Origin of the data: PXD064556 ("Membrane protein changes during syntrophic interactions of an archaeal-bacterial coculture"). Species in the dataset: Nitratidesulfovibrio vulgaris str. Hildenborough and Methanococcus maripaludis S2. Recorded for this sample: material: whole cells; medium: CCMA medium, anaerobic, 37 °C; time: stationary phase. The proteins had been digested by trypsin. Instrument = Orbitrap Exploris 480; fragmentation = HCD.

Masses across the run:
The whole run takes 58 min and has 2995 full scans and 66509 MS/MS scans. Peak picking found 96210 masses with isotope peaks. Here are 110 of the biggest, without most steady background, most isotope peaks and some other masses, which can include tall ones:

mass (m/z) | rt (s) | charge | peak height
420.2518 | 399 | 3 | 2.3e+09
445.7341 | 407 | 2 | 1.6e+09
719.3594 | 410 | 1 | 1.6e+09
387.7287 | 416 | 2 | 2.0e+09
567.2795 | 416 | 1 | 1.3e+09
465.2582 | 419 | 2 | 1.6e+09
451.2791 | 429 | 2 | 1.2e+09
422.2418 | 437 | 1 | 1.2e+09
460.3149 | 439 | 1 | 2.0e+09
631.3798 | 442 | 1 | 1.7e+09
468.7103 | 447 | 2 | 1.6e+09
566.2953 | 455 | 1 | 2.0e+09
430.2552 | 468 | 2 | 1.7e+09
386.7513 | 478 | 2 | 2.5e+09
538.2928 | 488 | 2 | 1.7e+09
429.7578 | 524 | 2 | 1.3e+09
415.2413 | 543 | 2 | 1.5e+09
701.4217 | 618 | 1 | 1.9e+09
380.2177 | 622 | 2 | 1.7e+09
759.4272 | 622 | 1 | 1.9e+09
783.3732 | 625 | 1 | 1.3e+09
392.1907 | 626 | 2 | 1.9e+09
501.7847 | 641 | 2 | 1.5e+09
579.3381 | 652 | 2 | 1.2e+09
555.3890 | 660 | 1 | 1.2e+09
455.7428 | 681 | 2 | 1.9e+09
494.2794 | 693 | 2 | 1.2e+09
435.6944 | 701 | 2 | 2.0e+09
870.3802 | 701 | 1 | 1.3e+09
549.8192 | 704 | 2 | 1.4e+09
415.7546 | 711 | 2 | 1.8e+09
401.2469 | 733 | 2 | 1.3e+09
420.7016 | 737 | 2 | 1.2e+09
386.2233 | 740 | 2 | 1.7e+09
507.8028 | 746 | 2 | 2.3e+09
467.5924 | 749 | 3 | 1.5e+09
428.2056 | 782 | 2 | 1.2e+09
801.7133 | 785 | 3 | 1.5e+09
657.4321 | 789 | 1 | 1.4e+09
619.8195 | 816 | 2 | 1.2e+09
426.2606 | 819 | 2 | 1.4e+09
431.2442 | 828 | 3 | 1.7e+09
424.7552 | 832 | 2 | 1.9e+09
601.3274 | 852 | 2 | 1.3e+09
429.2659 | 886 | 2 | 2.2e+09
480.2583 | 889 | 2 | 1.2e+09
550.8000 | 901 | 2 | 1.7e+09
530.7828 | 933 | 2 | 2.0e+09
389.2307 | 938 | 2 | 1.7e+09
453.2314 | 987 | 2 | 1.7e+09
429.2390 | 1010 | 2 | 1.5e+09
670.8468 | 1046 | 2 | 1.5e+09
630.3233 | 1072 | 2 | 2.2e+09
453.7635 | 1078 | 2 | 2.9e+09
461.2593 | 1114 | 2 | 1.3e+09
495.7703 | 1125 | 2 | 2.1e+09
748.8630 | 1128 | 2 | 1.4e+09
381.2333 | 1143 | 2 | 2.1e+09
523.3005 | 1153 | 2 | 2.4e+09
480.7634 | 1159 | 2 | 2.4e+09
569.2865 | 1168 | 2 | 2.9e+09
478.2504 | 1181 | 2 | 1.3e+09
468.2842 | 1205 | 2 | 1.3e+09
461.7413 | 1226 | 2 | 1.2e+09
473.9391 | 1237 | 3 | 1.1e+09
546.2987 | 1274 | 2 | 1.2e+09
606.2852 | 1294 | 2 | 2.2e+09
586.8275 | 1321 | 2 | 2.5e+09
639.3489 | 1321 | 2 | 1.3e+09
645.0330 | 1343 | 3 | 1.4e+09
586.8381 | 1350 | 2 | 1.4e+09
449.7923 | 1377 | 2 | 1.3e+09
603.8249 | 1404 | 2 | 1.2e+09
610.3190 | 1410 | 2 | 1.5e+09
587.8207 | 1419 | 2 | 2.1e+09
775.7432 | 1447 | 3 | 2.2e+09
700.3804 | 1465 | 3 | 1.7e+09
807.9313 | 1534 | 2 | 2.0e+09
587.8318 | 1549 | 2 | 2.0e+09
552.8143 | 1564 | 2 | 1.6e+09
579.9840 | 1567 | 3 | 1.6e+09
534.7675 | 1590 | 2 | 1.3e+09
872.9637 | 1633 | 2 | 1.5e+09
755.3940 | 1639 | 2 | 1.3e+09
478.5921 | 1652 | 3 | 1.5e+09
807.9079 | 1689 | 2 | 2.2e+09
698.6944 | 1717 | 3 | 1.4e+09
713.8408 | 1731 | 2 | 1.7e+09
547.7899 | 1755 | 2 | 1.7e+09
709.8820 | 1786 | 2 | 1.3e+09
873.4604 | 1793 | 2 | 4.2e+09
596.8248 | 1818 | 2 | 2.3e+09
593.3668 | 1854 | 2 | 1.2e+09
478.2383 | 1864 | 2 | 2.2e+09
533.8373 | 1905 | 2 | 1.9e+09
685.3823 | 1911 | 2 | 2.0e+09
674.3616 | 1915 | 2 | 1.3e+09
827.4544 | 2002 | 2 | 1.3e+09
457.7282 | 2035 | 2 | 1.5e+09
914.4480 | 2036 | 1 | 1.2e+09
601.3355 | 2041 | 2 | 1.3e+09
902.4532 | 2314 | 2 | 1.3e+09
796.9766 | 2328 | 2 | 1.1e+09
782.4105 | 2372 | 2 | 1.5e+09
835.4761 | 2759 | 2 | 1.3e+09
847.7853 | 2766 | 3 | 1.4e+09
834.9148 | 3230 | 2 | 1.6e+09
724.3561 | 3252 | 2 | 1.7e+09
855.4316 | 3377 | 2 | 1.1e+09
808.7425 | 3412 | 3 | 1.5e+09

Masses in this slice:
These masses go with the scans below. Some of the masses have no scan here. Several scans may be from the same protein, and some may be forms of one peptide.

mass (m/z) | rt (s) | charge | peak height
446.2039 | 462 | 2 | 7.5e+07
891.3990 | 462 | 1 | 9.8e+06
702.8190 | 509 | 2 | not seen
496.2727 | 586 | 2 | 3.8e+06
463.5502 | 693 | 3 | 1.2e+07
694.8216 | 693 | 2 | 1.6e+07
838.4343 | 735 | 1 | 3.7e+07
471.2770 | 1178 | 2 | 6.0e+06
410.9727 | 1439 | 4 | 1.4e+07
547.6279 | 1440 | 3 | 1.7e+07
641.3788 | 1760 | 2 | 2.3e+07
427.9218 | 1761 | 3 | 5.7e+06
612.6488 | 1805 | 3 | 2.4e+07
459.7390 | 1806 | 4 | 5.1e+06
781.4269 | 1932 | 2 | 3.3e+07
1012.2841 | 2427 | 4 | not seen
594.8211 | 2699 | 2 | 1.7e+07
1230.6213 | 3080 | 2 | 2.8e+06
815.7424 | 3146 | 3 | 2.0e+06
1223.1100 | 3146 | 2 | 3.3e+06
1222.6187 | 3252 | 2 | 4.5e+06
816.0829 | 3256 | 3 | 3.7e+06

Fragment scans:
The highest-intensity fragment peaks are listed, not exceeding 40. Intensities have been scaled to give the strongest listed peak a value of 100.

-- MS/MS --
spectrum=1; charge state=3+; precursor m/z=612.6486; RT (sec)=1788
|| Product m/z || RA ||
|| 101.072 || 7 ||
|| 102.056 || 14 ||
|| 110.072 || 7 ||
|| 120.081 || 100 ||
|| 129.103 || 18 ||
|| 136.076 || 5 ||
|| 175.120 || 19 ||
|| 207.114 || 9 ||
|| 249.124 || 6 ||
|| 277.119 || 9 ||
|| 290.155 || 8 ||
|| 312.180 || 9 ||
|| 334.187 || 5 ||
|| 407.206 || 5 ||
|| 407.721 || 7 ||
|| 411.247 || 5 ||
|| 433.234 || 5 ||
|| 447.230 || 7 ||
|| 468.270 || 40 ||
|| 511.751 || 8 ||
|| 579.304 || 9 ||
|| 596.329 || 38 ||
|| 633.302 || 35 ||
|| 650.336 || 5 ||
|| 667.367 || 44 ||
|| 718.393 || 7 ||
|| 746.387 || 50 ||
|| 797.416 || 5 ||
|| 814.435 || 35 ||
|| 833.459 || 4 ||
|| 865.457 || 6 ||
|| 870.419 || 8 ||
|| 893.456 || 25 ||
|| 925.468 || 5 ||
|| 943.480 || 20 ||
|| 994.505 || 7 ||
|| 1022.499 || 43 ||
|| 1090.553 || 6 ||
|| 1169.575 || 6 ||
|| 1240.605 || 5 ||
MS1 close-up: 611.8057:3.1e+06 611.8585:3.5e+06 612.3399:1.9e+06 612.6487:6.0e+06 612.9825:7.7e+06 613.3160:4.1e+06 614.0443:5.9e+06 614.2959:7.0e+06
Interpreted peaks:
120.081	F immonium
746.387	b(6)
667.367	y(6)
1022.499	b(8)
468.270	y(4)
596.329	y(5)
814.435	y(7)
633.302	b(5)
893.456	b(7)
943.480	y(8)
175.120	y(1)
102.056	E immonium
579.304	y(5)-NH3
277.119	FE internal
312.180	y(2)
290.155	y(5)-NH3++
511.751	b(8)++
110.072	H immonium
101.072	Q immonium
718.393	a(6)
994.505	a(8)
447.230	b(7)++
407.721	y(7)++
1090.553	y(9)
249.124	FE-CO internal
1169.575	b(9)
865.457	a(7)
136.076	Y immonium
334.187	y(6)++
1240.605	b(10)
797.416	y(7)-NH3
411.247	y(3)
407.206	b(3)
925.468	y(8)-H2O
650.336	y(6)-NH3
Candidates, best first:
  SRYPELFEFAQGVHR: near certain
Protein: Conserved domain protein (DVU_1985, Q72AK7, Nitratidesulfovibrio vulgaris)

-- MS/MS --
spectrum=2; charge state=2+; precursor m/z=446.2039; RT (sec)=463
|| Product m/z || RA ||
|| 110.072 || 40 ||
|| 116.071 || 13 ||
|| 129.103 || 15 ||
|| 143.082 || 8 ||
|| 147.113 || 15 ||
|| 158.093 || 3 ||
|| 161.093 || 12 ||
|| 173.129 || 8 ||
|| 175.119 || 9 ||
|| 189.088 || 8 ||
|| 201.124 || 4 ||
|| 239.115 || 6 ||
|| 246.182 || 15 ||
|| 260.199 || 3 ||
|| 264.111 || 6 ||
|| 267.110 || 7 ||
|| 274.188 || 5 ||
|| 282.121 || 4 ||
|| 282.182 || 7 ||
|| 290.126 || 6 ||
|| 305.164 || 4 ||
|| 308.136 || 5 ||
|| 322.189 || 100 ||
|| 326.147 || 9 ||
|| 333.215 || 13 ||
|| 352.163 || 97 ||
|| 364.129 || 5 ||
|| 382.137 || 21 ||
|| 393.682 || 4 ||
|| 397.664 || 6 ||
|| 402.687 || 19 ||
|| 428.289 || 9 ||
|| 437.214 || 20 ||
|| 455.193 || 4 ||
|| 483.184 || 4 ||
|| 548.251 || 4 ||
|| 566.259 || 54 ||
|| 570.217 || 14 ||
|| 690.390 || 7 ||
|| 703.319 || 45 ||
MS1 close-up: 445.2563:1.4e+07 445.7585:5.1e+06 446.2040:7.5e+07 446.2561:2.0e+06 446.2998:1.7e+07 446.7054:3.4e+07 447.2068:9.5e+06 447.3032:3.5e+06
Interpreted peaks:
322.189	y(2)
352.163	y(5)++
566.259	y(4)
703.319	y(5)
110.072	H immonium
382.137	HED internal
437.214	y(3)
402.687	y(6)++
570.217	b(5)
161.093	a(2)
175.119	y(1)
326.147	b(3)
189.088	b(2)
267.110	HE internal
239.115	TH internal
308.136	b(3)-H2O
364.129	HED-H2O internal
483.184	THED internal
393.682	y(6)-H2O++
455.193	b(4)
305.164	y(2)-NH3
548.251	y(4)-H2O
158.093	y(1)-NH3
Candidates, best first:
  STHEDFR: near certain
Protein: Conserved domain protein (DVU_1985, Q72AK7, Nitratidesulfovibrio vulgaris)

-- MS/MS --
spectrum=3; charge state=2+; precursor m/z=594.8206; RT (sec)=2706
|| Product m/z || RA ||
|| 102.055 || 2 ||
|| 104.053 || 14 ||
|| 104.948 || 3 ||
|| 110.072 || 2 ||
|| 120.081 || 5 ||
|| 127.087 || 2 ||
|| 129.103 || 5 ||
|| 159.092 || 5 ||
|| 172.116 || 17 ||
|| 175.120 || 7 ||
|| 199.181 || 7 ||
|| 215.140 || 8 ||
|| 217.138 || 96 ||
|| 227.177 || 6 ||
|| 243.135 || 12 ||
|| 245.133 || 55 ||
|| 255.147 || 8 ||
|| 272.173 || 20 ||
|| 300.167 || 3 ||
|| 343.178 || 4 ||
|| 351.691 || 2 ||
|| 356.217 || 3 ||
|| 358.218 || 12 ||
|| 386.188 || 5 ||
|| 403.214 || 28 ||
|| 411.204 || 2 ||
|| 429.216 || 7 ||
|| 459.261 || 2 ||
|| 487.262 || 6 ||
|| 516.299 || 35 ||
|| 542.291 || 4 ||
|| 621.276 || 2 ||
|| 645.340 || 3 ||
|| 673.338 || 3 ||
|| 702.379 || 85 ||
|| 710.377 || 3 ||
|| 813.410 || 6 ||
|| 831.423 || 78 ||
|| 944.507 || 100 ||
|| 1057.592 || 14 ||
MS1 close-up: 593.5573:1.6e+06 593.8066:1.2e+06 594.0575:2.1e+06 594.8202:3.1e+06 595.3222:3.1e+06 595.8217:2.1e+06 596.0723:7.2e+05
Interpreted peaks:
944.507	y(7)
217.138	a(2)
702.379	y(5)
831.423	y(6)
245.133	b(2)
516.299	y(4)
403.214	y(3)
272.173	y(2)
1057.592	y(8)
104.053	M immonium
358.218	b(3)
243.135	LE internal
255.147	y(2)-NH3
215.140	LE-CO internal
199.181	LL-CO internal
175.120	y(1)
429.216	LEW internal
813.410	y(6)-H2O
227.177	LL internal
487.262	b(4)
159.092	W immonium
386.188	y(3)-NH3
343.178	y(5)-NH3++
673.338	b(5)
356.217	LLE internal
351.691	y(5)++
411.204	LEW-H2O internal
102.055	E immonium
Candidates, best first:
  MLLEWIMPR: near certain
Protein: Conserved domain protein (DVU_1985, Q72AK7, Nitratidesulfovibrio vulgaris)

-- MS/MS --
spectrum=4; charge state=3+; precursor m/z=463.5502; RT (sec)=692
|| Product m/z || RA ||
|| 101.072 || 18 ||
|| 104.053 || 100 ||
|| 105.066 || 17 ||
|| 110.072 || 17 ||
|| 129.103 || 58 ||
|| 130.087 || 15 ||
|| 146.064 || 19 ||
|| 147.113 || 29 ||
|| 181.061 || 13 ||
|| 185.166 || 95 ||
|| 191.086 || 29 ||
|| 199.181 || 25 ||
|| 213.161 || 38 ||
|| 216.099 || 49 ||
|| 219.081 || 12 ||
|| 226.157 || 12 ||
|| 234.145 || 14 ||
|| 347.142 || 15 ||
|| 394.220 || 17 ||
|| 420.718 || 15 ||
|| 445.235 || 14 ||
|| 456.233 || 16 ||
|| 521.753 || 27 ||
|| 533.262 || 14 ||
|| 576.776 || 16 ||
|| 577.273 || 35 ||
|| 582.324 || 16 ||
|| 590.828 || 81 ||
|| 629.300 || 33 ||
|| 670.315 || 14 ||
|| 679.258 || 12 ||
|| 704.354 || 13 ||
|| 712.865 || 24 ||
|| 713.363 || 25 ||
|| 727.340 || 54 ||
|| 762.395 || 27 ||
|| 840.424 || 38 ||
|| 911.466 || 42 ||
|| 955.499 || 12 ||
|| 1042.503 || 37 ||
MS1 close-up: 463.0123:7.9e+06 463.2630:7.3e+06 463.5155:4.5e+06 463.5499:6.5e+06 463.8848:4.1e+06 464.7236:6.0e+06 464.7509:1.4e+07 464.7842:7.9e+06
Interpreted peaks:
104.053	M immonium
129.103	y(1)-H2O
727.340	y(6)
216.099	SQ internal
911.466	y(8)
840.424	y(7)
1042.503	y(9)
577.273	y(10)-NH3++
629.300	y(11)++
147.113	y(1)
191.086	a(2)
521.753	y(9)++
101.072	Q immonium
110.072	H immonium
456.233	y(8)++
576.776	y(10)-H2O++
130.087	y(1)-NH3
347.142	b(3)
420.718	y(7)++
670.315	y(5)
533.262	y(4)
219.081	b(2)
Candidates, best first:
  MSQMALGHEEQK: near certain
Protein: Conserved domain protein (DVU_1985, Q72AK7, Nitratidesulfovibrio vulgaris)

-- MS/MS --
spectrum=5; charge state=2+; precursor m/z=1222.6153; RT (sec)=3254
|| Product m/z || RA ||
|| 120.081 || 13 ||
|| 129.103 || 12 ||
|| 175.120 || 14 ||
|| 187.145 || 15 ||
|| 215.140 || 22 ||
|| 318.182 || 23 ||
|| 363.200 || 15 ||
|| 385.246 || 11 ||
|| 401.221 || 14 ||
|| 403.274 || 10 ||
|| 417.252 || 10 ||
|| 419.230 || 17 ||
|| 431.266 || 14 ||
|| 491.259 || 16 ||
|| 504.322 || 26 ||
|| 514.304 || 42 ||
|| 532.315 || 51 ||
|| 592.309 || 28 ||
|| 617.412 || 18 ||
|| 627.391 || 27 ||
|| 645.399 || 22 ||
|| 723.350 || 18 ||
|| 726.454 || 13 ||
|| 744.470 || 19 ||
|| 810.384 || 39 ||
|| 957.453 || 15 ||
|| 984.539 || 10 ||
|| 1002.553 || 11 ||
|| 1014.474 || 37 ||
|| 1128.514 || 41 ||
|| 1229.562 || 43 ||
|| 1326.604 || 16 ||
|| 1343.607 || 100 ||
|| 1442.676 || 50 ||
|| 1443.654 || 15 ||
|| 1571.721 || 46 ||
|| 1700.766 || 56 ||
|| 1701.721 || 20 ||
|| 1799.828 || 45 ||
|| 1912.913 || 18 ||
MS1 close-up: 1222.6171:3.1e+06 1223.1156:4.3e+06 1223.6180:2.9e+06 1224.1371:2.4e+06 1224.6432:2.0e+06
Interpreted peaks:
1343.607	y(12)
1700.766	y(15)
532.315	b(5)
1442.676	y(13)
1571.721	y(14)
1799.828	y(16)
1229.562	y(11)
514.304	b(5)-H2O
1128.514	y(10)
810.384	y(7)
1014.474	y(9)
592.309	y(5)
627.391	b(6)-H2O
504.322	a(5)
318.182	LGF internal
645.399	b(6)
215.140	b(2)
744.470	b(7)
723.350	y(6)
1912.913	y(17)
491.259	y(4)
957.453	y(8)
363.200	y(3)
187.145	a(2)
175.120	y(1)
431.266	LLGF internal
726.454	b(7)-H2O
120.081	F immonium
1002.553	b(9)
385.246	b(4)
984.539	b(9)-H2O
417.252	GFIV internal
Candidates, best first:
  TLLGFIVEEVNTNGFSMTQTSR: near certain
Protein: Conserved domain protein (DVU_1985, Q72AK7, Nitratidesulfovibrio vulgaris)

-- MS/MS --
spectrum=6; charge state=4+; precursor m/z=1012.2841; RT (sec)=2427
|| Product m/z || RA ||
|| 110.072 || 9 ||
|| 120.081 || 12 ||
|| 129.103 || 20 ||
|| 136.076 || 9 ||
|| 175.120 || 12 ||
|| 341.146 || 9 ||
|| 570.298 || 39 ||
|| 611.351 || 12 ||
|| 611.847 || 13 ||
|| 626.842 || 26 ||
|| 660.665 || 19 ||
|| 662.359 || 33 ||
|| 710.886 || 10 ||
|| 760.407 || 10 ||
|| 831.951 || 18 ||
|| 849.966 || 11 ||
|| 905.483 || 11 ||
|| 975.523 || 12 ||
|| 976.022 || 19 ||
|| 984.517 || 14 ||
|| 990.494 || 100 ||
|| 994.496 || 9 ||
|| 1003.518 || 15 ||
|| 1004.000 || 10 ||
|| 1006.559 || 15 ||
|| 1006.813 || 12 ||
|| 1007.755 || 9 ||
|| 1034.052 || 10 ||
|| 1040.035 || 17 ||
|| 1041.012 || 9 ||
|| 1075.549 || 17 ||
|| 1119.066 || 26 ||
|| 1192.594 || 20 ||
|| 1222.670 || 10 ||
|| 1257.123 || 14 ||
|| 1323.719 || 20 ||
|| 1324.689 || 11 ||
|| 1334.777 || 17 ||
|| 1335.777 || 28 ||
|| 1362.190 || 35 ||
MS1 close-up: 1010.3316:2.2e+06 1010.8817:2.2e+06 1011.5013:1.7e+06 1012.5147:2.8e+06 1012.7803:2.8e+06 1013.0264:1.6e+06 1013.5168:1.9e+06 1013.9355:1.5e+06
Interpreted peaks:
990.494	y(17)++
570.298	b(9)++
1362.190	y(24)++
662.359	b(11)++
1119.066	y(20)++
626.842	b(10)++
1192.594	y(21)++
1323.719	b(11)
660.665	y(17)+++
976.022	b(17)-H2O++ M+1
831.951	b(14)++
1075.549	y(19)++
1040.035	y(18)++
984.517	b(17)++
1257.123	y(22)++
975.523	b(17)-H2O++
120.081	F immonium
175.120	y(1)
905.483	b(15)++
1034.052	b(18)++
760.407	b(6)
710.886	b(12)++
136.076	Y immonium
110.072	H immonium
Candidates, best first:
  LRDFIDHLEIAPIEFSAVPPGYLFEAGRHQPPEER: very likely
Protein: Conserved domain protein (DVU_1985, Q72AK7, Nitratidesulfovibrio vulgaris)

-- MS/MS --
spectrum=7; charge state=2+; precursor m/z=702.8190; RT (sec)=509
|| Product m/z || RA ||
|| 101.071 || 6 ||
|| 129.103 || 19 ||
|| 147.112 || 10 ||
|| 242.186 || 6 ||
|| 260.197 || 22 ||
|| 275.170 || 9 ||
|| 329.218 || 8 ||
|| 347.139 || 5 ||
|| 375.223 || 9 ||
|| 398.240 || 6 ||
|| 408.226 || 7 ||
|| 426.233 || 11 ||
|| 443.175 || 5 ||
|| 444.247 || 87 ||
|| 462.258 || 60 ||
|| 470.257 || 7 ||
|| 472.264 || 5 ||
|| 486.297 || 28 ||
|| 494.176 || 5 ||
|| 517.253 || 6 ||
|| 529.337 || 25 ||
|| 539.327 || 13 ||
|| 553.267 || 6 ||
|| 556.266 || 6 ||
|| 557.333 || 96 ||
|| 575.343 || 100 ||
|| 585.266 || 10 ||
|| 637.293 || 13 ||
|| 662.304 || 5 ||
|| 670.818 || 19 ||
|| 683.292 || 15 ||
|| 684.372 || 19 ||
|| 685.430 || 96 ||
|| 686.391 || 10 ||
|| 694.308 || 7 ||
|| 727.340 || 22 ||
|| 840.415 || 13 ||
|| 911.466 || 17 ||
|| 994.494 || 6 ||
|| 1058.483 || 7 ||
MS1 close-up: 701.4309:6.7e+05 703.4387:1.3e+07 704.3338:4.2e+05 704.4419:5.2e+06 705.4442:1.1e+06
Compared with scan 4, the neutral mass is about 15.99 Da heavier. Recurring here: that scan's b(3), y(1), y(6), y(7) and y(8). Moved by the same mass, divided by the ion's charge: scan 4's y(9) to 1058.483, y(11)++ to 637.293.
Interpreted peaks:
727.340	y(6)
129.103	y(1)-H2O
670.818	prec-CH4SO++
911.466	y(8)
637.293	y(11)++
840.415	y(7)
147.112	y(1)
585.266	y(10)-NH3++
275.170	y(2)
1058.483	y(9)
694.308	prec-NH3++
101.071	Q immonium
994.494	y(9)-CH4SO
347.139	b(3)
494.176	b(4)
Candidates, best first:
  MSQM(+15.99)ALGHEEQK: very likely
Protein: Conserved domain protein (DVU_1985, Q72AK7, Nitratidesulfovibrio vulgaris)

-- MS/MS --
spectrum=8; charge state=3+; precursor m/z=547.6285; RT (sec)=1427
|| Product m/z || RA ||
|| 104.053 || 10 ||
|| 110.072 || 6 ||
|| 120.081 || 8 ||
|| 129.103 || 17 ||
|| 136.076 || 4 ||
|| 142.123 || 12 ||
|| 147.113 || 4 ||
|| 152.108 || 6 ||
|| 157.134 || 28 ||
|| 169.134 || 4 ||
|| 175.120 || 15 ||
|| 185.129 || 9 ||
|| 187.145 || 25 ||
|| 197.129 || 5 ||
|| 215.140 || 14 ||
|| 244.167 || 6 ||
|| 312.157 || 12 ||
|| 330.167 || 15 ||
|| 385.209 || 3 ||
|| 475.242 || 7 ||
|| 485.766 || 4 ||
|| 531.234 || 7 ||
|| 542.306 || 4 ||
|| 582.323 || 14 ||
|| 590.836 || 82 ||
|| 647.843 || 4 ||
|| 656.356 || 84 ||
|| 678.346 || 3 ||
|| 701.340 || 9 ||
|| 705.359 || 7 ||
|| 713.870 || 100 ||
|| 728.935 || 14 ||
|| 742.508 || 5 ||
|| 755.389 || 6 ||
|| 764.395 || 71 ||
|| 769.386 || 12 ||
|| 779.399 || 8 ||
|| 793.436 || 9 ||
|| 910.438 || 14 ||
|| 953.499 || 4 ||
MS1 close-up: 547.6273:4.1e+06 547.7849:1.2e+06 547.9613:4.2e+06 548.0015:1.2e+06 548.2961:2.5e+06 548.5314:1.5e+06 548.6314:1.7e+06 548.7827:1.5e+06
Interpreted peaks:
713.870	y(11)++
656.356	y(10)++
590.836	y(9)++
764.395	y(12)++
187.145	a(2)
175.120	y(1)
330.167	b(3)
215.140	b(2)
582.323	y(9)-NH3++
312.157	b(3)-H2O
104.053	M immonium
701.340	y(5)
705.359	y(11)-NH3++
475.242	y(3)
755.389	y(12)-H2O++
110.072	H immonium
197.129	b(2)-H2O
542.306	y(8)++
953.499	y(7)-NH3
647.843	y(10)-NH3++
136.076	Y immonium
485.766	y(7)++
Candidates, best first:
  LTDMPLLRPEHYR: near certain
Protein: Conserved domain protein (DVU_1985, Q72AK7, Nitratidesulfovibrio vulgaris)

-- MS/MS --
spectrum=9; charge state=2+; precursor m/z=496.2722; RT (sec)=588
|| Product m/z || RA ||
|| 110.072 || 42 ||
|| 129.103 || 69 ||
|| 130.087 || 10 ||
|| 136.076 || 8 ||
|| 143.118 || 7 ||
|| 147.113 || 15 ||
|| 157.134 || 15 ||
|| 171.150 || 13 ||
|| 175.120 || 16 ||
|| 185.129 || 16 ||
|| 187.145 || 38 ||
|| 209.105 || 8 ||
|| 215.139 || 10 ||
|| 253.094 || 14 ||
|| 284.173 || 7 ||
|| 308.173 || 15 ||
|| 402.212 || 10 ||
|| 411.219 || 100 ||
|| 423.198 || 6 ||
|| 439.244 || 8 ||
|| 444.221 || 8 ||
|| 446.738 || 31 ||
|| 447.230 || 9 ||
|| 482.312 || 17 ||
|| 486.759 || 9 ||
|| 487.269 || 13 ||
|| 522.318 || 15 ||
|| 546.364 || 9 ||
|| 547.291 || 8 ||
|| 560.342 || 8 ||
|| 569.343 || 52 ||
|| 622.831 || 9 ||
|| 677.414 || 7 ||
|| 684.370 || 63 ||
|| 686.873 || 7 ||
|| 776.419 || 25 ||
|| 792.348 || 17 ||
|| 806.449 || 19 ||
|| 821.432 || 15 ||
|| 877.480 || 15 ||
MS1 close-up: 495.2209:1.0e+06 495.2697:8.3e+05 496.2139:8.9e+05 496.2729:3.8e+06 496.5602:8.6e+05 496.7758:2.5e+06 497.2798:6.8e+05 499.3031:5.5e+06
Interpreted peaks:
411.219	y(7)++
684.370	y(6)
569.343	y(5)
110.072	H immonium
446.738	y(8)++
482.312	y(4)
175.120	y(1)
308.173	b(3)
821.432	y(7)
253.094	HD internal
487.269	prec-H2O++
402.212	y(7)-H2O++
209.105	AH internal
143.118	a(2)
423.198	b(4)
Candidates, best first:
  VAHDSPLPR: near certain
Protein: UTP--glucose-1-phosphate uridylyltransferase, putative (DVU_2322, Q729M8, Nitratidesulfovibrio vulgaris)

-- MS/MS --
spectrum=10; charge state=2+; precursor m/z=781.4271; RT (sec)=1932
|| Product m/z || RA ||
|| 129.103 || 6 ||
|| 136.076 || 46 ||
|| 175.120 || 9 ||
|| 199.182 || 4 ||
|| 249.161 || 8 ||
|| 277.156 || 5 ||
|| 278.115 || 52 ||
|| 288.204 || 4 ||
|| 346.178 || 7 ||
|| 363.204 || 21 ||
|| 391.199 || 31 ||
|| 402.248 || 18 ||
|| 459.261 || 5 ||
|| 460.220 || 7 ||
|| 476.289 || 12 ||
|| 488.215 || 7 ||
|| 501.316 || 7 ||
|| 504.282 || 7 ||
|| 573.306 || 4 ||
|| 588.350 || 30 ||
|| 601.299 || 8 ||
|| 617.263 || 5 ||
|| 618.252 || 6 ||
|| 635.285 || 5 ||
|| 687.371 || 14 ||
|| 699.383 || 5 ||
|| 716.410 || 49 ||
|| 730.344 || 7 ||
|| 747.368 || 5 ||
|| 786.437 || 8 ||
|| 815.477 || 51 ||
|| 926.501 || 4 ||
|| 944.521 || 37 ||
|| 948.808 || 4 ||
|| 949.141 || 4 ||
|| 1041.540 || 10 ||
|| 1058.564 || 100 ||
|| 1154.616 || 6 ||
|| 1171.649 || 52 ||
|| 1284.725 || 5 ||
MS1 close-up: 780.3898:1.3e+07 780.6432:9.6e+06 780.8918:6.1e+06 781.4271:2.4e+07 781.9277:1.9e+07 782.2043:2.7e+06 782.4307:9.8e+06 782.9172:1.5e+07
Interpreted peaks:
1058.564	y(9)
278.115	b(3)
1171.649	y(10)
815.477	y(7)
716.410	y(6)
136.076	Y immonium
944.521	y(8)
391.199	b(4)
588.350	y(5)
363.204	a(4)
402.248	y(3)
476.289	a(5)
1041.540	y(9)-NH3
175.120	y(1)
601.299	b(6)-NH3
249.161	YL-CO internal
504.282	b(5)
501.316	y(4)
730.344	b(7)-NH3
1154.616	y(10)-NH3
1284.725	y(11)
747.368	b(7)
277.156	YL internal
699.383	y(6)-NH3
288.204	y(2)
926.501	y(8)-H2O
Candidates, best first:
  GGYLLNEVQSVNLR: near certain
Protein: Conserved domain protein (DVU_1985, Q72AK7, Nitratidesulfovibrio vulgaris)

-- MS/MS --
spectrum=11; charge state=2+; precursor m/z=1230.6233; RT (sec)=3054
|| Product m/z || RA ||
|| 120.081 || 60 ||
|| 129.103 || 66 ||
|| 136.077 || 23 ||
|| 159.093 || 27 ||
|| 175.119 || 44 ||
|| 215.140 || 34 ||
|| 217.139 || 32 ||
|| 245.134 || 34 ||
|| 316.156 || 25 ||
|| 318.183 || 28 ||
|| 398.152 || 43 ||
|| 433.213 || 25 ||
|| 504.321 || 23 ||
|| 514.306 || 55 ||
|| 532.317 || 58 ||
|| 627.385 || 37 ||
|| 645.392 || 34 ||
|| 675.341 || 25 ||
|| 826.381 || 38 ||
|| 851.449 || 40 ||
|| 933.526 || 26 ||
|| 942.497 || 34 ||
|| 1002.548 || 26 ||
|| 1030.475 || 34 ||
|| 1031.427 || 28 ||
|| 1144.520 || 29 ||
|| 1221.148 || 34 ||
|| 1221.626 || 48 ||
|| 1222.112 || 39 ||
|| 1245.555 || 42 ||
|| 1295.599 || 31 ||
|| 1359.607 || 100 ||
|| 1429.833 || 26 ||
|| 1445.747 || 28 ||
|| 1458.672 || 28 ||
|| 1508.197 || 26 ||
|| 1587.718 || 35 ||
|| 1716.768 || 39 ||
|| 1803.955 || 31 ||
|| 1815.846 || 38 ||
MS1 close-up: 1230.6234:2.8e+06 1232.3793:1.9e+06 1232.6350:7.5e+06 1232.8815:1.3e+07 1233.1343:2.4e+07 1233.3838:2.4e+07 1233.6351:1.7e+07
Relative to scan 5, this peptide measures about 16.02 Da heavier. The peaks in common include scan 5's b(2), b(5), b(6), b(9) and y(1). Shifted by that mass: scan 5's y(7) to 826.381, y(9) to 1030.475, y(10) to 1144.520, y(11) to 1245.555, y(12) to 1359.607.
Interpreted peaks:
1359.607	y(12)
120.081	F immonium
532.317	b(5)
514.306	b(5)-H2O
1221.626	prec-H2O++
175.119	y(1)
1245.555	y(11)
1222.112	prec-NH3++
1716.768	y(15)
1815.846	y(16)
826.381	y(7)
627.385	b(6)-H2O
1587.718	y(14)
215.140	b(2)
645.392	b(6)
1030.475	y(9)
1295.599	y(12)-CH4SO
1144.520	y(10)
1458.672	y(13)
318.183	LGF internal
1002.548	b(9)
504.321	a(5)
Candidates, best first:
  TLLGFIVEEVNTNGFSM(+15.99)TQTSR: very likely
Protein: Conserved domain protein (DVU_1985, Q72AK7, Nitratidesulfovibrio vulgaris)

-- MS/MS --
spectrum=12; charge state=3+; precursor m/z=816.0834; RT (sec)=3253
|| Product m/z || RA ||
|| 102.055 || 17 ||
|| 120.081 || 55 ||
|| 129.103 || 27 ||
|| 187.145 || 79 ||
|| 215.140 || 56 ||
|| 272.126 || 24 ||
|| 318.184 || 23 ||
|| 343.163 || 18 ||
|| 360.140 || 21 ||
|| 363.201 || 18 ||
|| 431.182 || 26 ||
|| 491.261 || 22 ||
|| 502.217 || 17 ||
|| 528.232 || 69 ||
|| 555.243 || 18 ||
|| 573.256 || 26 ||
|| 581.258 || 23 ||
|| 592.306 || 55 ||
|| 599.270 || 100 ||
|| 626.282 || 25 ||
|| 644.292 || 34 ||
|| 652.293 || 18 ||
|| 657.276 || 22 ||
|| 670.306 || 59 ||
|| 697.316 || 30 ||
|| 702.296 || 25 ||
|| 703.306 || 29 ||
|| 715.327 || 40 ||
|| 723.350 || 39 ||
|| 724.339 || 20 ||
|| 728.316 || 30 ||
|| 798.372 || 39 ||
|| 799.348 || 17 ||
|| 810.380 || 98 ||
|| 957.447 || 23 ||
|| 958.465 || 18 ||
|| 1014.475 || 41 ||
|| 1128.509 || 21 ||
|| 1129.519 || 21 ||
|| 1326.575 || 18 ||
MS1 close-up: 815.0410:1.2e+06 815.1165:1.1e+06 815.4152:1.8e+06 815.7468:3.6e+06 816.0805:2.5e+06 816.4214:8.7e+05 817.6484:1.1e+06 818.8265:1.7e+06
Interpreted peaks:
810.380	y(7)
187.145	a(2)
215.140	b(2)
120.081	F immonium
592.306	y(5)
1014.475	y(9)
723.350	y(6)
957.447	y(8)
318.184	LGF internal
491.261	y(4)
1129.519	y(10) M+1
1128.509	y(10)
343.163	EVN internal
363.201	y(3)
1326.575	y(12)-NH3
102.055	E immonium
Candidates, best first:
  TLLGFIVEEVNTNGFSMTQTSR at M+2: very likely
Protein: Conserved domain protein (DVU_1985, Q72AK7, Nitratidesulfovibrio vulgaris)

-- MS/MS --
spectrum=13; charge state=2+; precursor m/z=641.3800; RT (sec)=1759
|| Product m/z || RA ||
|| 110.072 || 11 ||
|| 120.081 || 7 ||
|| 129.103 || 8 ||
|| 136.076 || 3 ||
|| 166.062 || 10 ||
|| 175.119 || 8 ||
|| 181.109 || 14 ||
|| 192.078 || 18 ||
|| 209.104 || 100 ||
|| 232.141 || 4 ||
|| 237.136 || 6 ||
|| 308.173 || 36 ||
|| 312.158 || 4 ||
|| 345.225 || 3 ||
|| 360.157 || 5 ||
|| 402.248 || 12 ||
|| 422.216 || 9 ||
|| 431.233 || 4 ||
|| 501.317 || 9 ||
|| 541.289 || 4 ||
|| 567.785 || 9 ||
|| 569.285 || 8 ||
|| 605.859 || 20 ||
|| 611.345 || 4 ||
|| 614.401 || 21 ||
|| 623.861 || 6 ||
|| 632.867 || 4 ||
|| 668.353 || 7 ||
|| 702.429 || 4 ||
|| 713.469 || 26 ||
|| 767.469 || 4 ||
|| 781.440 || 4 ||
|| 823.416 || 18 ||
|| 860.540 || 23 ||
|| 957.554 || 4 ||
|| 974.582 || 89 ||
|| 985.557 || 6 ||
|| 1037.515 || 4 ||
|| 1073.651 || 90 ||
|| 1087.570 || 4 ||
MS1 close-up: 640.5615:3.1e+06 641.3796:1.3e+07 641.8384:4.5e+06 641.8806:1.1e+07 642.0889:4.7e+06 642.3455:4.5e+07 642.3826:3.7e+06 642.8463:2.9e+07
Interpreted peaks:
209.104	b(2)
1073.651	y(10)
974.582	y(9)
308.173	b(3)
713.469	y(7)
860.540	y(8)
614.401	y(6)
605.859	y(11)++
181.109	a(2)
402.248	y(4)
110.072	H immonium
422.216	b(4)
501.317	y(5)
175.119	y(1)
569.285	b(5)
120.081	F immonium
668.353	b(6)
237.136	HV internal
781.440	b(7)
541.289	a(5)
632.867	prec-NH3++
232.141	y(2)
957.554	y(9)-NH3
345.225	y(3)
Candidates, best first:
  AHVNFVLVGIGR: near certain
Protein: Conserved domain protein (DVU_1985, Q72AK7, Nitratidesulfovibrio vulgaris)

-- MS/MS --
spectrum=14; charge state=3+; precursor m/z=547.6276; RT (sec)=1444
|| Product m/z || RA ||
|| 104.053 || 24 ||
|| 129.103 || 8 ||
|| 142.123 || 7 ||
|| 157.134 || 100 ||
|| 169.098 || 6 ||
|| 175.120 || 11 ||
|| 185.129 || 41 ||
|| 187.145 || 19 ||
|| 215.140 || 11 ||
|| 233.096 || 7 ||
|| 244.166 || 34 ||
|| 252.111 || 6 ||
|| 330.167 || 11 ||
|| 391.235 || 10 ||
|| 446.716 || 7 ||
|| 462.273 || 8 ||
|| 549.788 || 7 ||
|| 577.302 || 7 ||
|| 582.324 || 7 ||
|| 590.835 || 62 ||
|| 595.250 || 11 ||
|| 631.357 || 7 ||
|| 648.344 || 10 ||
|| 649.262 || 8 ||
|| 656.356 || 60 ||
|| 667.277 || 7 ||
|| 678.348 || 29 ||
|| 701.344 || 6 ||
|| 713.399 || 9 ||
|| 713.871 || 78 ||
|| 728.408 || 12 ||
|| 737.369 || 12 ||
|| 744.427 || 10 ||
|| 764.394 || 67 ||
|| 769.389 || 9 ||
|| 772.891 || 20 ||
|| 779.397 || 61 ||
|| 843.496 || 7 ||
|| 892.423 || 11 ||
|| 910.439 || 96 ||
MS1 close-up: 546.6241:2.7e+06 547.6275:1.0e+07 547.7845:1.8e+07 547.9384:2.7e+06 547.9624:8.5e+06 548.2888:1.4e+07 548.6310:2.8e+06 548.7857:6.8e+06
The same precursor as scan 8 and at about the same time. The peaks in common include that scan's b(2), b(3), y(1), y(5), y(9)++, y(10)++, y(11)++ and y(12)++.
Interpreted peaks:
713.871	y(11)++
764.394	y(12)++
590.835	y(9)++
656.356	y(10)++
104.053	M immonium
187.145	a(2)
215.140	b(2)
330.167	b(3)
175.120	y(1)
582.324	y(9)-NH3++
701.344	y(5)
Candidates, best first:
  LTDMPLLRPEHYR: near certain
Protein: Conserved domain protein (DVU_1985, Q72AK7, Nitratidesulfovibrio vulgaris)
Probable co-eluting peptide: AIMTTDAFPK, charge 2, m/z 547.79; its peaks: b(2) 185.129, y(2) 244.166, y(3) 391.235, y(4) 462.273, y(5) 577.302, y(6) 678.348, y(7) 779.397, y(8) 910.439

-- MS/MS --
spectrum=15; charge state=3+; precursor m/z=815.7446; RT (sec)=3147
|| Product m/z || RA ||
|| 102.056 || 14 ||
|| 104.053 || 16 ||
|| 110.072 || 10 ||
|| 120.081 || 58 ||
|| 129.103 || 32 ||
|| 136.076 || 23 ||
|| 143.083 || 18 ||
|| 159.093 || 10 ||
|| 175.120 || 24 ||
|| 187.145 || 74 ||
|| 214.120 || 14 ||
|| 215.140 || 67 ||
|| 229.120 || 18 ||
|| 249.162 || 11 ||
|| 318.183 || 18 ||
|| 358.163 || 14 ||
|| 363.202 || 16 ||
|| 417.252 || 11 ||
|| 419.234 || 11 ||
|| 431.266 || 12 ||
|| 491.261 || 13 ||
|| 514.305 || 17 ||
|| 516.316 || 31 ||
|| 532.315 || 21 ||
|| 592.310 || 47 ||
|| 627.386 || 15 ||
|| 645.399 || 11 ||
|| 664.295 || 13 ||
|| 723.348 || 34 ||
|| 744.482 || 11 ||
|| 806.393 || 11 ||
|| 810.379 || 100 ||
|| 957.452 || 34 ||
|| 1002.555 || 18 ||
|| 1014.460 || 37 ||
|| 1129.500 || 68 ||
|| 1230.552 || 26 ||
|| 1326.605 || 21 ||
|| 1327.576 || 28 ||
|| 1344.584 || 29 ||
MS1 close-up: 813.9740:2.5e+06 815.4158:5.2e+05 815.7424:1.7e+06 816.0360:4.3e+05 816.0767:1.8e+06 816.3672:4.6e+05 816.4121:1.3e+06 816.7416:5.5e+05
Relative to scan 5, this peptide measures about 1.00 Da heavier. Recurring here: that scan's y(1), y(3), y(4), y(5), y(6), y(7), y(8) and y(9). Moved by the same mass: scan 5's y(10) to 1129.500, y(11) to 1230.552, y(12) to 1344.584.
Interpreted peaks:
810.379	y(7)
187.145	a(2)
1129.500	y(10)
215.140	b(2)
120.081	F immonium
592.310	y(5)
1014.460	y(9)
723.348	y(6)
957.452	y(8)
1344.584	y(12)
1327.576	y(12)-NH3
1230.552	y(11)
175.120	y(1)
532.315	b(5)
318.183	LGF internal
1002.555	b(9)
229.120	VE internal
514.305	b(5)-H2O
363.202	y(3)
104.053	M immonium
627.386	b(6)-H2O
358.163	VEE internal
102.056	E immonium
214.120	VN internal
491.261	y(4)
664.295	y(12)-NH3++
431.266	LLGF internal
417.252	GFIV internal
645.399	b(6)
Candidates, best first:
  TLLGFIVEEVNTN(+0.98)GFSMTQTSR: near certain
Protein: Conserved domain protein (DVU_1985, Q72AK7, Nitratidesulfovibrio vulgaris)

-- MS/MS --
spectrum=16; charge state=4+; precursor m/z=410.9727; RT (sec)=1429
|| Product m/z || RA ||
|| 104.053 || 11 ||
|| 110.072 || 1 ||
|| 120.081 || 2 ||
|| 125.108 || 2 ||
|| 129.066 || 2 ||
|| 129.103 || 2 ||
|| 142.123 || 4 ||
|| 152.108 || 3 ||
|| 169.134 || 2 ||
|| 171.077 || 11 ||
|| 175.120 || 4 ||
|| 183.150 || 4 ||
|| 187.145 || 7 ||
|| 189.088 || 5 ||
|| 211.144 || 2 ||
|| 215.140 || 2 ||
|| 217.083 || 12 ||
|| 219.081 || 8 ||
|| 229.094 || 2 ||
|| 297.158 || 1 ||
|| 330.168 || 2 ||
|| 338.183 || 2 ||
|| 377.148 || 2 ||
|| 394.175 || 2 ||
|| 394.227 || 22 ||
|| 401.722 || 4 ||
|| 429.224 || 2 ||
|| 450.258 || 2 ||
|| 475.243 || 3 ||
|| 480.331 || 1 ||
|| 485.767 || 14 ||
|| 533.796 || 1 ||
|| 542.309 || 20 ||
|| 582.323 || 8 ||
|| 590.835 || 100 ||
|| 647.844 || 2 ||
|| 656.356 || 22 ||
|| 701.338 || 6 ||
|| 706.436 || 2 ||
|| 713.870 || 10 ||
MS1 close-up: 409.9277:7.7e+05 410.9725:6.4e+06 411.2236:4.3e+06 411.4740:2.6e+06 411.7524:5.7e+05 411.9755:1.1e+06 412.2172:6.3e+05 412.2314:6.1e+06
The same neutral mass as scan 14, in a different charge state and at about the same time. Shared peaks include that scan's b(2), b(3), y(1), y(5), y(9)++, y(10)++ and y(11)++.
Interpreted peaks:
590.835	y(9)++
394.227	y(9)+++
656.356	y(10)++
542.309	y(8)++
485.767	y(7)++
217.083	TD internal
104.053	M immonium
713.870	y(11)++
582.323	y(9)-NH3++
187.145	a(2)
701.338	y(5)
189.088	TD-CO internal
175.120	y(1)
183.150	PL-CO internal
475.243	y(3)
215.140	b(2)
211.144	PL internal
330.168	b(3)
429.224	y(6)++
647.844	y(10)-NH3++
338.183	y(2)
533.796	y(8)-NH3++
480.331	PLLR internal
110.072	H immonium
Candidates, best first:
  LTDMPLLRPEHYR: near certain
Protein: Conserved domain protein (DVU_1985, Q72AK7, Nitratidesulfovibrio vulgaris)

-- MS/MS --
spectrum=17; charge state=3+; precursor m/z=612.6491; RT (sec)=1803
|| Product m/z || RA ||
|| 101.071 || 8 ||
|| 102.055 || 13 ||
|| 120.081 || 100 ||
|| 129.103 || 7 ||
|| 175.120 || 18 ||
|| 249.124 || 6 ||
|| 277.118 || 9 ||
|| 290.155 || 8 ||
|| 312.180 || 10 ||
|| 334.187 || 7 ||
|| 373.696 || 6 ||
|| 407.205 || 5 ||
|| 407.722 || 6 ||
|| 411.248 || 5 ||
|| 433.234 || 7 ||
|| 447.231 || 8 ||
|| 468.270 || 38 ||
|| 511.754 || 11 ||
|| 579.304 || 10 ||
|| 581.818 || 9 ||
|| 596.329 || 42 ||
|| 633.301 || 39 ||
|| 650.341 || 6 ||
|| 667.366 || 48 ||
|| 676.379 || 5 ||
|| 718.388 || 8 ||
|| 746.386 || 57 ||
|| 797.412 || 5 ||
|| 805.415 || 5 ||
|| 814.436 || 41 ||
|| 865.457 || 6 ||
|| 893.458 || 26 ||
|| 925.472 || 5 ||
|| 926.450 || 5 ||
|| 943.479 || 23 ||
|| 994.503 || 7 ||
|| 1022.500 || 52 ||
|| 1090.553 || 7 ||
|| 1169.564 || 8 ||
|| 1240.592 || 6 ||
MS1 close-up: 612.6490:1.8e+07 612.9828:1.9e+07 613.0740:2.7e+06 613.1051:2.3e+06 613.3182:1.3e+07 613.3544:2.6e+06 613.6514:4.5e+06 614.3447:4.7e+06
The same precursor as scan 1 and at about the same time. The peaks in common include that scan's y(4), y(5), y(6), y(6)++, y(7), y(7)++, y(8) and y(9).
Interpreted peaks:
120.081	F immonium
746.386	b(6)
1022.500	b(8)
667.366	y(6)
596.329	y(5)
814.436	y(7)
633.301	b(5)
468.270	y(4)
893.458	b(7)
943.479	y(8)
175.120	y(1)
102.055	E immonium
511.754	b(8)++
579.304	y(5)-NH3
312.180	y(2)
277.118	FE internal
447.231	b(7)++
1169.564	b(9)
101.071	Q immonium
290.155	y(5)-NH3++
718.388	a(6)
994.503	a(8)
334.187	y(6)++
1090.553	y(9)
865.457	a(7)
249.124	FE-CO internal
407.722	y(7)++
650.341	y(6)-NH3
373.696	b(6)++
797.412	y(7)-NH3
925.472	y(8)-H2O
407.205	b(3)
411.248	y(3)
926.450	y(8)-NH3
Candidates, best first:
  SRYPELFEFAQGVHR: near certain
Protein: Conserved domain protein (DVU_1985, Q72AK7, Nitratidesulfovibrio vulgaris)

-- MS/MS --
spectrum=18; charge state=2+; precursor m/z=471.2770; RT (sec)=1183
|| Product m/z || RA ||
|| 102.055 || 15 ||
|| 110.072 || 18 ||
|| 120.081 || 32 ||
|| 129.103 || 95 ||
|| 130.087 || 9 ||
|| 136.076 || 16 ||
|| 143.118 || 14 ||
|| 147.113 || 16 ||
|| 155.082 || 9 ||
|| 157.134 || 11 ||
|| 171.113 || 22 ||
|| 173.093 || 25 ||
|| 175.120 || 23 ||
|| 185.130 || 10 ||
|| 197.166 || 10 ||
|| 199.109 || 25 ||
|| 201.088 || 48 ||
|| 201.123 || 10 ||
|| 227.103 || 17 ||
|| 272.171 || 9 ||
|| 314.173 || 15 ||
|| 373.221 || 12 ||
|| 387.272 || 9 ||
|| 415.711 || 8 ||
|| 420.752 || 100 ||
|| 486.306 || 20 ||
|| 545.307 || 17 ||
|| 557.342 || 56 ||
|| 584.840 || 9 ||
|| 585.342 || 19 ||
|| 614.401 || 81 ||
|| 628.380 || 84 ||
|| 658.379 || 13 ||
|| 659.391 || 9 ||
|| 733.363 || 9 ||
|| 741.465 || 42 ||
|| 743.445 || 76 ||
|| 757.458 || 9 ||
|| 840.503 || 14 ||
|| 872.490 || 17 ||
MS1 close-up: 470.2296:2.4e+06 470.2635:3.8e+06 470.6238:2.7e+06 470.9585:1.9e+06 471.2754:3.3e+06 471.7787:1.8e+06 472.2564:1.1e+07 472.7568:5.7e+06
Interpreted peaks:
628.380	y(6)
557.342	y(5)
201.088	b(2)
741.465	y(7)
173.093	a(2)
175.120	y(1)
486.306	y(4)
102.055	E immonium
314.173	b(3)
373.221	y(3)
272.171	y(2)
Candidates, best first:
  AEIAALTPR: very likely

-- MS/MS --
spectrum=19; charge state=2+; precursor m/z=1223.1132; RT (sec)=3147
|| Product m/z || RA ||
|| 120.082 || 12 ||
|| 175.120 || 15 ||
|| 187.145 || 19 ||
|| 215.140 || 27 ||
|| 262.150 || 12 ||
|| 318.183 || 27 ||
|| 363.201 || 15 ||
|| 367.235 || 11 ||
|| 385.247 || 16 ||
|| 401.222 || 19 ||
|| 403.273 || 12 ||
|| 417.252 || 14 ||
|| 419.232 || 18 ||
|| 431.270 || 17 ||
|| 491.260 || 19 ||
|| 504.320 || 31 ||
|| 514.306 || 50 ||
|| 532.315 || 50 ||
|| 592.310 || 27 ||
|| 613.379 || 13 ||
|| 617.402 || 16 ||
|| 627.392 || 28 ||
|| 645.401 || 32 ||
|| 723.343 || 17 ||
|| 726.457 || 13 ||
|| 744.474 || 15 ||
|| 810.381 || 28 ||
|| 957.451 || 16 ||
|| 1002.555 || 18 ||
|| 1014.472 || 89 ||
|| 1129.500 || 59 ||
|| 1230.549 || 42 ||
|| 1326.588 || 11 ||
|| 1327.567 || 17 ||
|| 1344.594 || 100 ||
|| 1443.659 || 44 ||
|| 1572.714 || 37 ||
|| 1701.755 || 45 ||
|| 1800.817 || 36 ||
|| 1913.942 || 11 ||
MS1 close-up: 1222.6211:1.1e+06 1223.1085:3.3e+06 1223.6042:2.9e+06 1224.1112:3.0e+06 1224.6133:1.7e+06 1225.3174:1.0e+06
Same neutral mass as scan 15, at another charge and at about the same time. Recurring here: scan 15's y(5), y(6), y(7), y(8), y(9), y(10), y(11) and y(12).
Interpreted peaks:
1344.594	y(12)
1014.472	y(9)
1129.500	y(10)
532.315	b(5)
514.306	b(5)-H2O
1701.755	y(15)
1443.659	y(13)
1230.549	y(11)
1572.714	y(14)
1800.817	y(16)
645.401	b(6)
504.320	a(5)
627.392	b(6)-H2O
810.381	y(7)
215.140	b(2)
318.183	LGF internal
592.310	y(5)
491.260	y(4)
187.145	a(2)
1002.555	b(9)
723.343	y(6)
431.270	LLGF internal
1327.567	y(12)-NH3
617.402	a(6)
385.247	b(4)
957.451	y(8)
175.120	y(1)
363.201	y(3)
744.474	b(7)
417.252	GFIV internal
726.457	b(7)-H2O
262.150	y(2)
120.082	F immonium
1326.588	y(12)-H2O
367.235	b(4)-H2O
Candidates, best first:
  TLLGFIVEEVNTN(+0.98)GFSMTQTSR: near certain
Protein: Conserved domain protein (DVU_1985, Q72AK7, Nitratidesulfovibrio vulgaris)

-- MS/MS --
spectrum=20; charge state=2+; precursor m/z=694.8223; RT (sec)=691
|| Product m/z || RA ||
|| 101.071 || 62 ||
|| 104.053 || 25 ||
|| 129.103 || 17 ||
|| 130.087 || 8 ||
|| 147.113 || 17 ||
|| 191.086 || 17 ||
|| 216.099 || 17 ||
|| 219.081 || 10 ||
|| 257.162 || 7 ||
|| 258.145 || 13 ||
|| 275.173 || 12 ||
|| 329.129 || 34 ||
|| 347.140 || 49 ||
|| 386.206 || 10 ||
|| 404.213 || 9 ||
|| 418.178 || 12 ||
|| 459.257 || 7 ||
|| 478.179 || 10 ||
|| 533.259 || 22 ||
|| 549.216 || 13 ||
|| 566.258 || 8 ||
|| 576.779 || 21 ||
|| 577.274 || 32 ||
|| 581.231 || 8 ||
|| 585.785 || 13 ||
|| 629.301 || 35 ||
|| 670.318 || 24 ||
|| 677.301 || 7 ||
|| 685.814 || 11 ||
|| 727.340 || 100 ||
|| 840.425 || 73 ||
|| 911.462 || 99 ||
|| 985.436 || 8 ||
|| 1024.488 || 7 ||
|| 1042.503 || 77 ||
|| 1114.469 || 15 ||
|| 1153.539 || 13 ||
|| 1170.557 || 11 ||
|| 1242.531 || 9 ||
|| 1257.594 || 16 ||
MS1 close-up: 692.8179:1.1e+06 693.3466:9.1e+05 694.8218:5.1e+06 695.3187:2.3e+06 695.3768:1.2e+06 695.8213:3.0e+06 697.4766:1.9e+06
Same neutral mass as scan 4, at another charge and at about the same time. The peaks in common include that scan's y(1), y(4), y(5), y(6), y(7), y(8), y(9) and y(11)++.
Interpreted peaks:
727.340	y(6)
911.462	y(8)
1042.503	y(9)
840.425	y(7)
101.071	Q immonium
347.140	b(3)
629.301	y(11)++
329.129	b(3)-H2O
577.274	y(10)-NH3++
104.053	M immonium
670.318	y(5)
533.259	y(4)
576.779	y(10)-H2O++
147.113	y(1)
216.099	SQ internal
191.086	a(2)
129.103	y(1)-H2O
1257.594	y(11)
1114.469	b(10)
549.216	b(5)
1153.539	y(10)-NH3
585.785	y(10)++
258.145	y(2)-NH3
275.173	y(2)
418.178	SQMA internal
1170.557	y(10)
685.814	prec-H2O++
219.081	b(2)
478.179	b(4)
386.206	y(3)-H2O
1242.531	b(11)
404.213	y(3)
130.087	y(1)-NH3
985.436	b(9)
1024.488	y(9)-H2O
257.162	y(2)-H2O
Candidates, best first:
  MSQMALGHEEQK: near certain
Protein: Conserved domain protein (DVU_1985, Q72AK7, Nitratidesulfovibrio vulgaris)

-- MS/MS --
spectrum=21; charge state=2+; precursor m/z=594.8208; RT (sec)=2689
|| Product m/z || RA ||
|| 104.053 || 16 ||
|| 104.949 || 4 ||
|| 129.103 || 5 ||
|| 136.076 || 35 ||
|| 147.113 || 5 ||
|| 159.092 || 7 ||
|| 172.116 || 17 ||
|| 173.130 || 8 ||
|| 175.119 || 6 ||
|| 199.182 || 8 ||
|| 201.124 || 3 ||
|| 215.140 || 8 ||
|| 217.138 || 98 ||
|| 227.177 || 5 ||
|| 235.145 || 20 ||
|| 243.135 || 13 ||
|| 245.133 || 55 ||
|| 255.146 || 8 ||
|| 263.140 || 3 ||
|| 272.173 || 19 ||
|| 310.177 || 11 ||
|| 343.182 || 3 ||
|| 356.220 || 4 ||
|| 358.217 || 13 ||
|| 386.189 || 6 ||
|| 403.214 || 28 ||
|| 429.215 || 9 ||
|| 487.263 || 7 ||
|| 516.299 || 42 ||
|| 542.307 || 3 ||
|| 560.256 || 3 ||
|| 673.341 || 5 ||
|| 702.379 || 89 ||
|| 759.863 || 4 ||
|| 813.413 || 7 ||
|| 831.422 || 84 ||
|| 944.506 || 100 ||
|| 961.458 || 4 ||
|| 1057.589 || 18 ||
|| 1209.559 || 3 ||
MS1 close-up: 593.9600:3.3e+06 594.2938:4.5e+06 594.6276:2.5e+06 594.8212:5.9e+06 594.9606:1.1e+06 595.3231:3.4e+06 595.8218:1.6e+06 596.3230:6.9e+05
The same precursor as scan 3 and at about the same time. Recurring here: that scan's y(1), y(2), y(3), y(4), y(5), y(6), y(7) and y(8).
Interpreted peaks:
944.506	y(7)
217.138	a(2)
702.379	y(5)
831.422	y(6)
245.133	b(2)
516.299	y(4)
403.214	y(3)
272.173	y(2)
1057.589	y(8)
104.053	M immonium
243.135	LE internal
358.217	b(3)
429.215	LEW internal
215.140	LE-CO internal
255.146	y(2)-NH3
199.182	LL-CO internal
159.092	W immonium
813.413	y(6)-H2O
487.263	b(4)
175.119	y(1)
386.189	y(3)-NH3
227.177	LL internal
673.341	b(5)
356.220	LLE internal
343.182	y(5)-NH3++
560.256	EWIM internal
Candidates, best first:
  MLLEWIMPR: near certain
Protein: Conserved domain protein (DVU_1985, Q72AK7, Nitratidesulfovibrio vulgaris)

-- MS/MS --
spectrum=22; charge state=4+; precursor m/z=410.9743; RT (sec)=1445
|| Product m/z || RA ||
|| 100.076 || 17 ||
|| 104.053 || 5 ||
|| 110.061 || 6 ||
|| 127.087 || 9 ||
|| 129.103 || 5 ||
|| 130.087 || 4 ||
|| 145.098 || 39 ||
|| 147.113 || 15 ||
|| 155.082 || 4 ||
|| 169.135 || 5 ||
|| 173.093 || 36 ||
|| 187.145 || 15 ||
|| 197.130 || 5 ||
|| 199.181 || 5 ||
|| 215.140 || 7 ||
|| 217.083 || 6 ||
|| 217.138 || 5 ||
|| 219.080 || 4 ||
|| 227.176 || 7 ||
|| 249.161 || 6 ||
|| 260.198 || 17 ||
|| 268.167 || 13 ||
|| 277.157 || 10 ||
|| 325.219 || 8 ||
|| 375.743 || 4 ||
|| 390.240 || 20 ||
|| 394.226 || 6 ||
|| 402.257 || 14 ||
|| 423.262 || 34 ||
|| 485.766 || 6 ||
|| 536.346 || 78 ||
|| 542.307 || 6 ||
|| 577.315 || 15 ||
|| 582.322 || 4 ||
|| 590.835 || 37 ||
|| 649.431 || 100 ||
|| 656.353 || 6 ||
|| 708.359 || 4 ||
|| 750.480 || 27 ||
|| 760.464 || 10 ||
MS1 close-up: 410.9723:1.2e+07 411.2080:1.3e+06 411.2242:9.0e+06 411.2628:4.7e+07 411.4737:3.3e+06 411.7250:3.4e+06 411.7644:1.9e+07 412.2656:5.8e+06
The same neutral mass as scan 8, in a different charge state and at about the same time. Shared peaks include that scan's b(2), y(7)++, y(8)++, y(9)++ and y(10)++.
Interpreted peaks:
590.835	y(9)++
187.145	a(2)
215.140	b(2)
394.226	y(9)+++
542.307	y(8)++
656.353	y(10)++
485.766	y(7)++
197.130	b(2)-H2O
104.053	M immonium
582.322	y(9)-NH3++
Candidates, best first:
  LTDMPLLRPEHYR: very likely
Protein: Conserved domain protein (DVU_1985, Q72AK7, Nitratidesulfovibrio vulgaris)
Probable co-eluting peptide: ATILYIK, charge 2, m/z 411.26; its peaks: y(1) 147.113, b(2) 173.093, y(2) 260.198, y(3) 423.262, y(4) 536.346, y(5) 649.431, y(6) 750.480

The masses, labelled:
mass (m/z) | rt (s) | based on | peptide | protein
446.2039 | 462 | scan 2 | STHEDFR | Conserved domain protein (Q72AK7)
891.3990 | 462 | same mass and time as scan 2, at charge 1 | STHEDFR | Conserved domain protein (Q72AK7)
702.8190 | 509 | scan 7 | MSQM(+15.99)ALGHEEQK | Conserved domain protein (Q72AK7)
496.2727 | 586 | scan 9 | VAHDSPLPR | UTP--glucose-1-phosphate uridylyltransferase, putative (Q729M8)
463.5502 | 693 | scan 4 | MSQMALGHEEQK | Conserved domain protein (Q72AK7)
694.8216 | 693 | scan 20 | MSQMALGHEEQK | Conserved domain protein (Q72AK7)
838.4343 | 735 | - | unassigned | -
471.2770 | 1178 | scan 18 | AEIAALTPR | -
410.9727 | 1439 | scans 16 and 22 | LTDMPLLRPEHYR | Conserved domain protein (Q72AK7)
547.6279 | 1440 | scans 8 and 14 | LTDMPLLRPEHYR | Conserved domain protein (Q72AK7)
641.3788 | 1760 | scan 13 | AHVNFVLVGIGR | Conserved domain protein (Q72AK7)
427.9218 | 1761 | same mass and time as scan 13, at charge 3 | AHVNFVLVGIGR | Conserved domain protein (Q72AK7)
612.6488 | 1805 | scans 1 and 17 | SRYPELFEFAQGVHR | Conserved domain protein (Q72AK7)
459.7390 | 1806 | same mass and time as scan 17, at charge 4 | SRYPELFEFAQGVHR | Conserved domain protein (Q72AK7)
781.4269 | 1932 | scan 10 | GGYLLNEVQSVNLR | Conserved domain protein (Q72AK7)
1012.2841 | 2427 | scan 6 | LRDFIDHLEIAPIEFSAVPPGYLFEAGRHQPPEER | Conserved domain protein (Q72AK7)
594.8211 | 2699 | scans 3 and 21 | MLLEWIMPR | Conserved domain protein (Q72AK7)
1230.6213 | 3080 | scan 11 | TLLGFIVEEVNTNGFSM(+15.99)TQTSR | Conserved domain protein (Q72AK7)
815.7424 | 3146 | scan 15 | TLLGFIVEEVNTN(+0.98)GFSMTQTSR | Conserved domain protein (Q72AK7)
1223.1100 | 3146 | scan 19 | TLLGFIVEEVNTN(+0.98)GFSMTQTSR | Conserved domain protein (Q72AK7)
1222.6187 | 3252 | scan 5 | TLLGFIVEEVNTNGFSMTQTSR | Conserved domain protein (Q72AK7)
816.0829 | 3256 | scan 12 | TLLGFIVEEVNTNGFSMTQTSR at M+2 | Conserved domain protein (Q72AK7)

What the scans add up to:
- Scans 1, 2, 3, 4, 5, 6, 7, 8, 10, 11, 12, 13, 14, 15, 16, 17, 19, 20, 21 and 22: 9 peptides of Conserved domain protein (DVU_1985, Q72AK7, Nitratidesulfovibrio vulgaris). These scans cover residues 244-335, 351-376 and 392-412 of its 418 residues.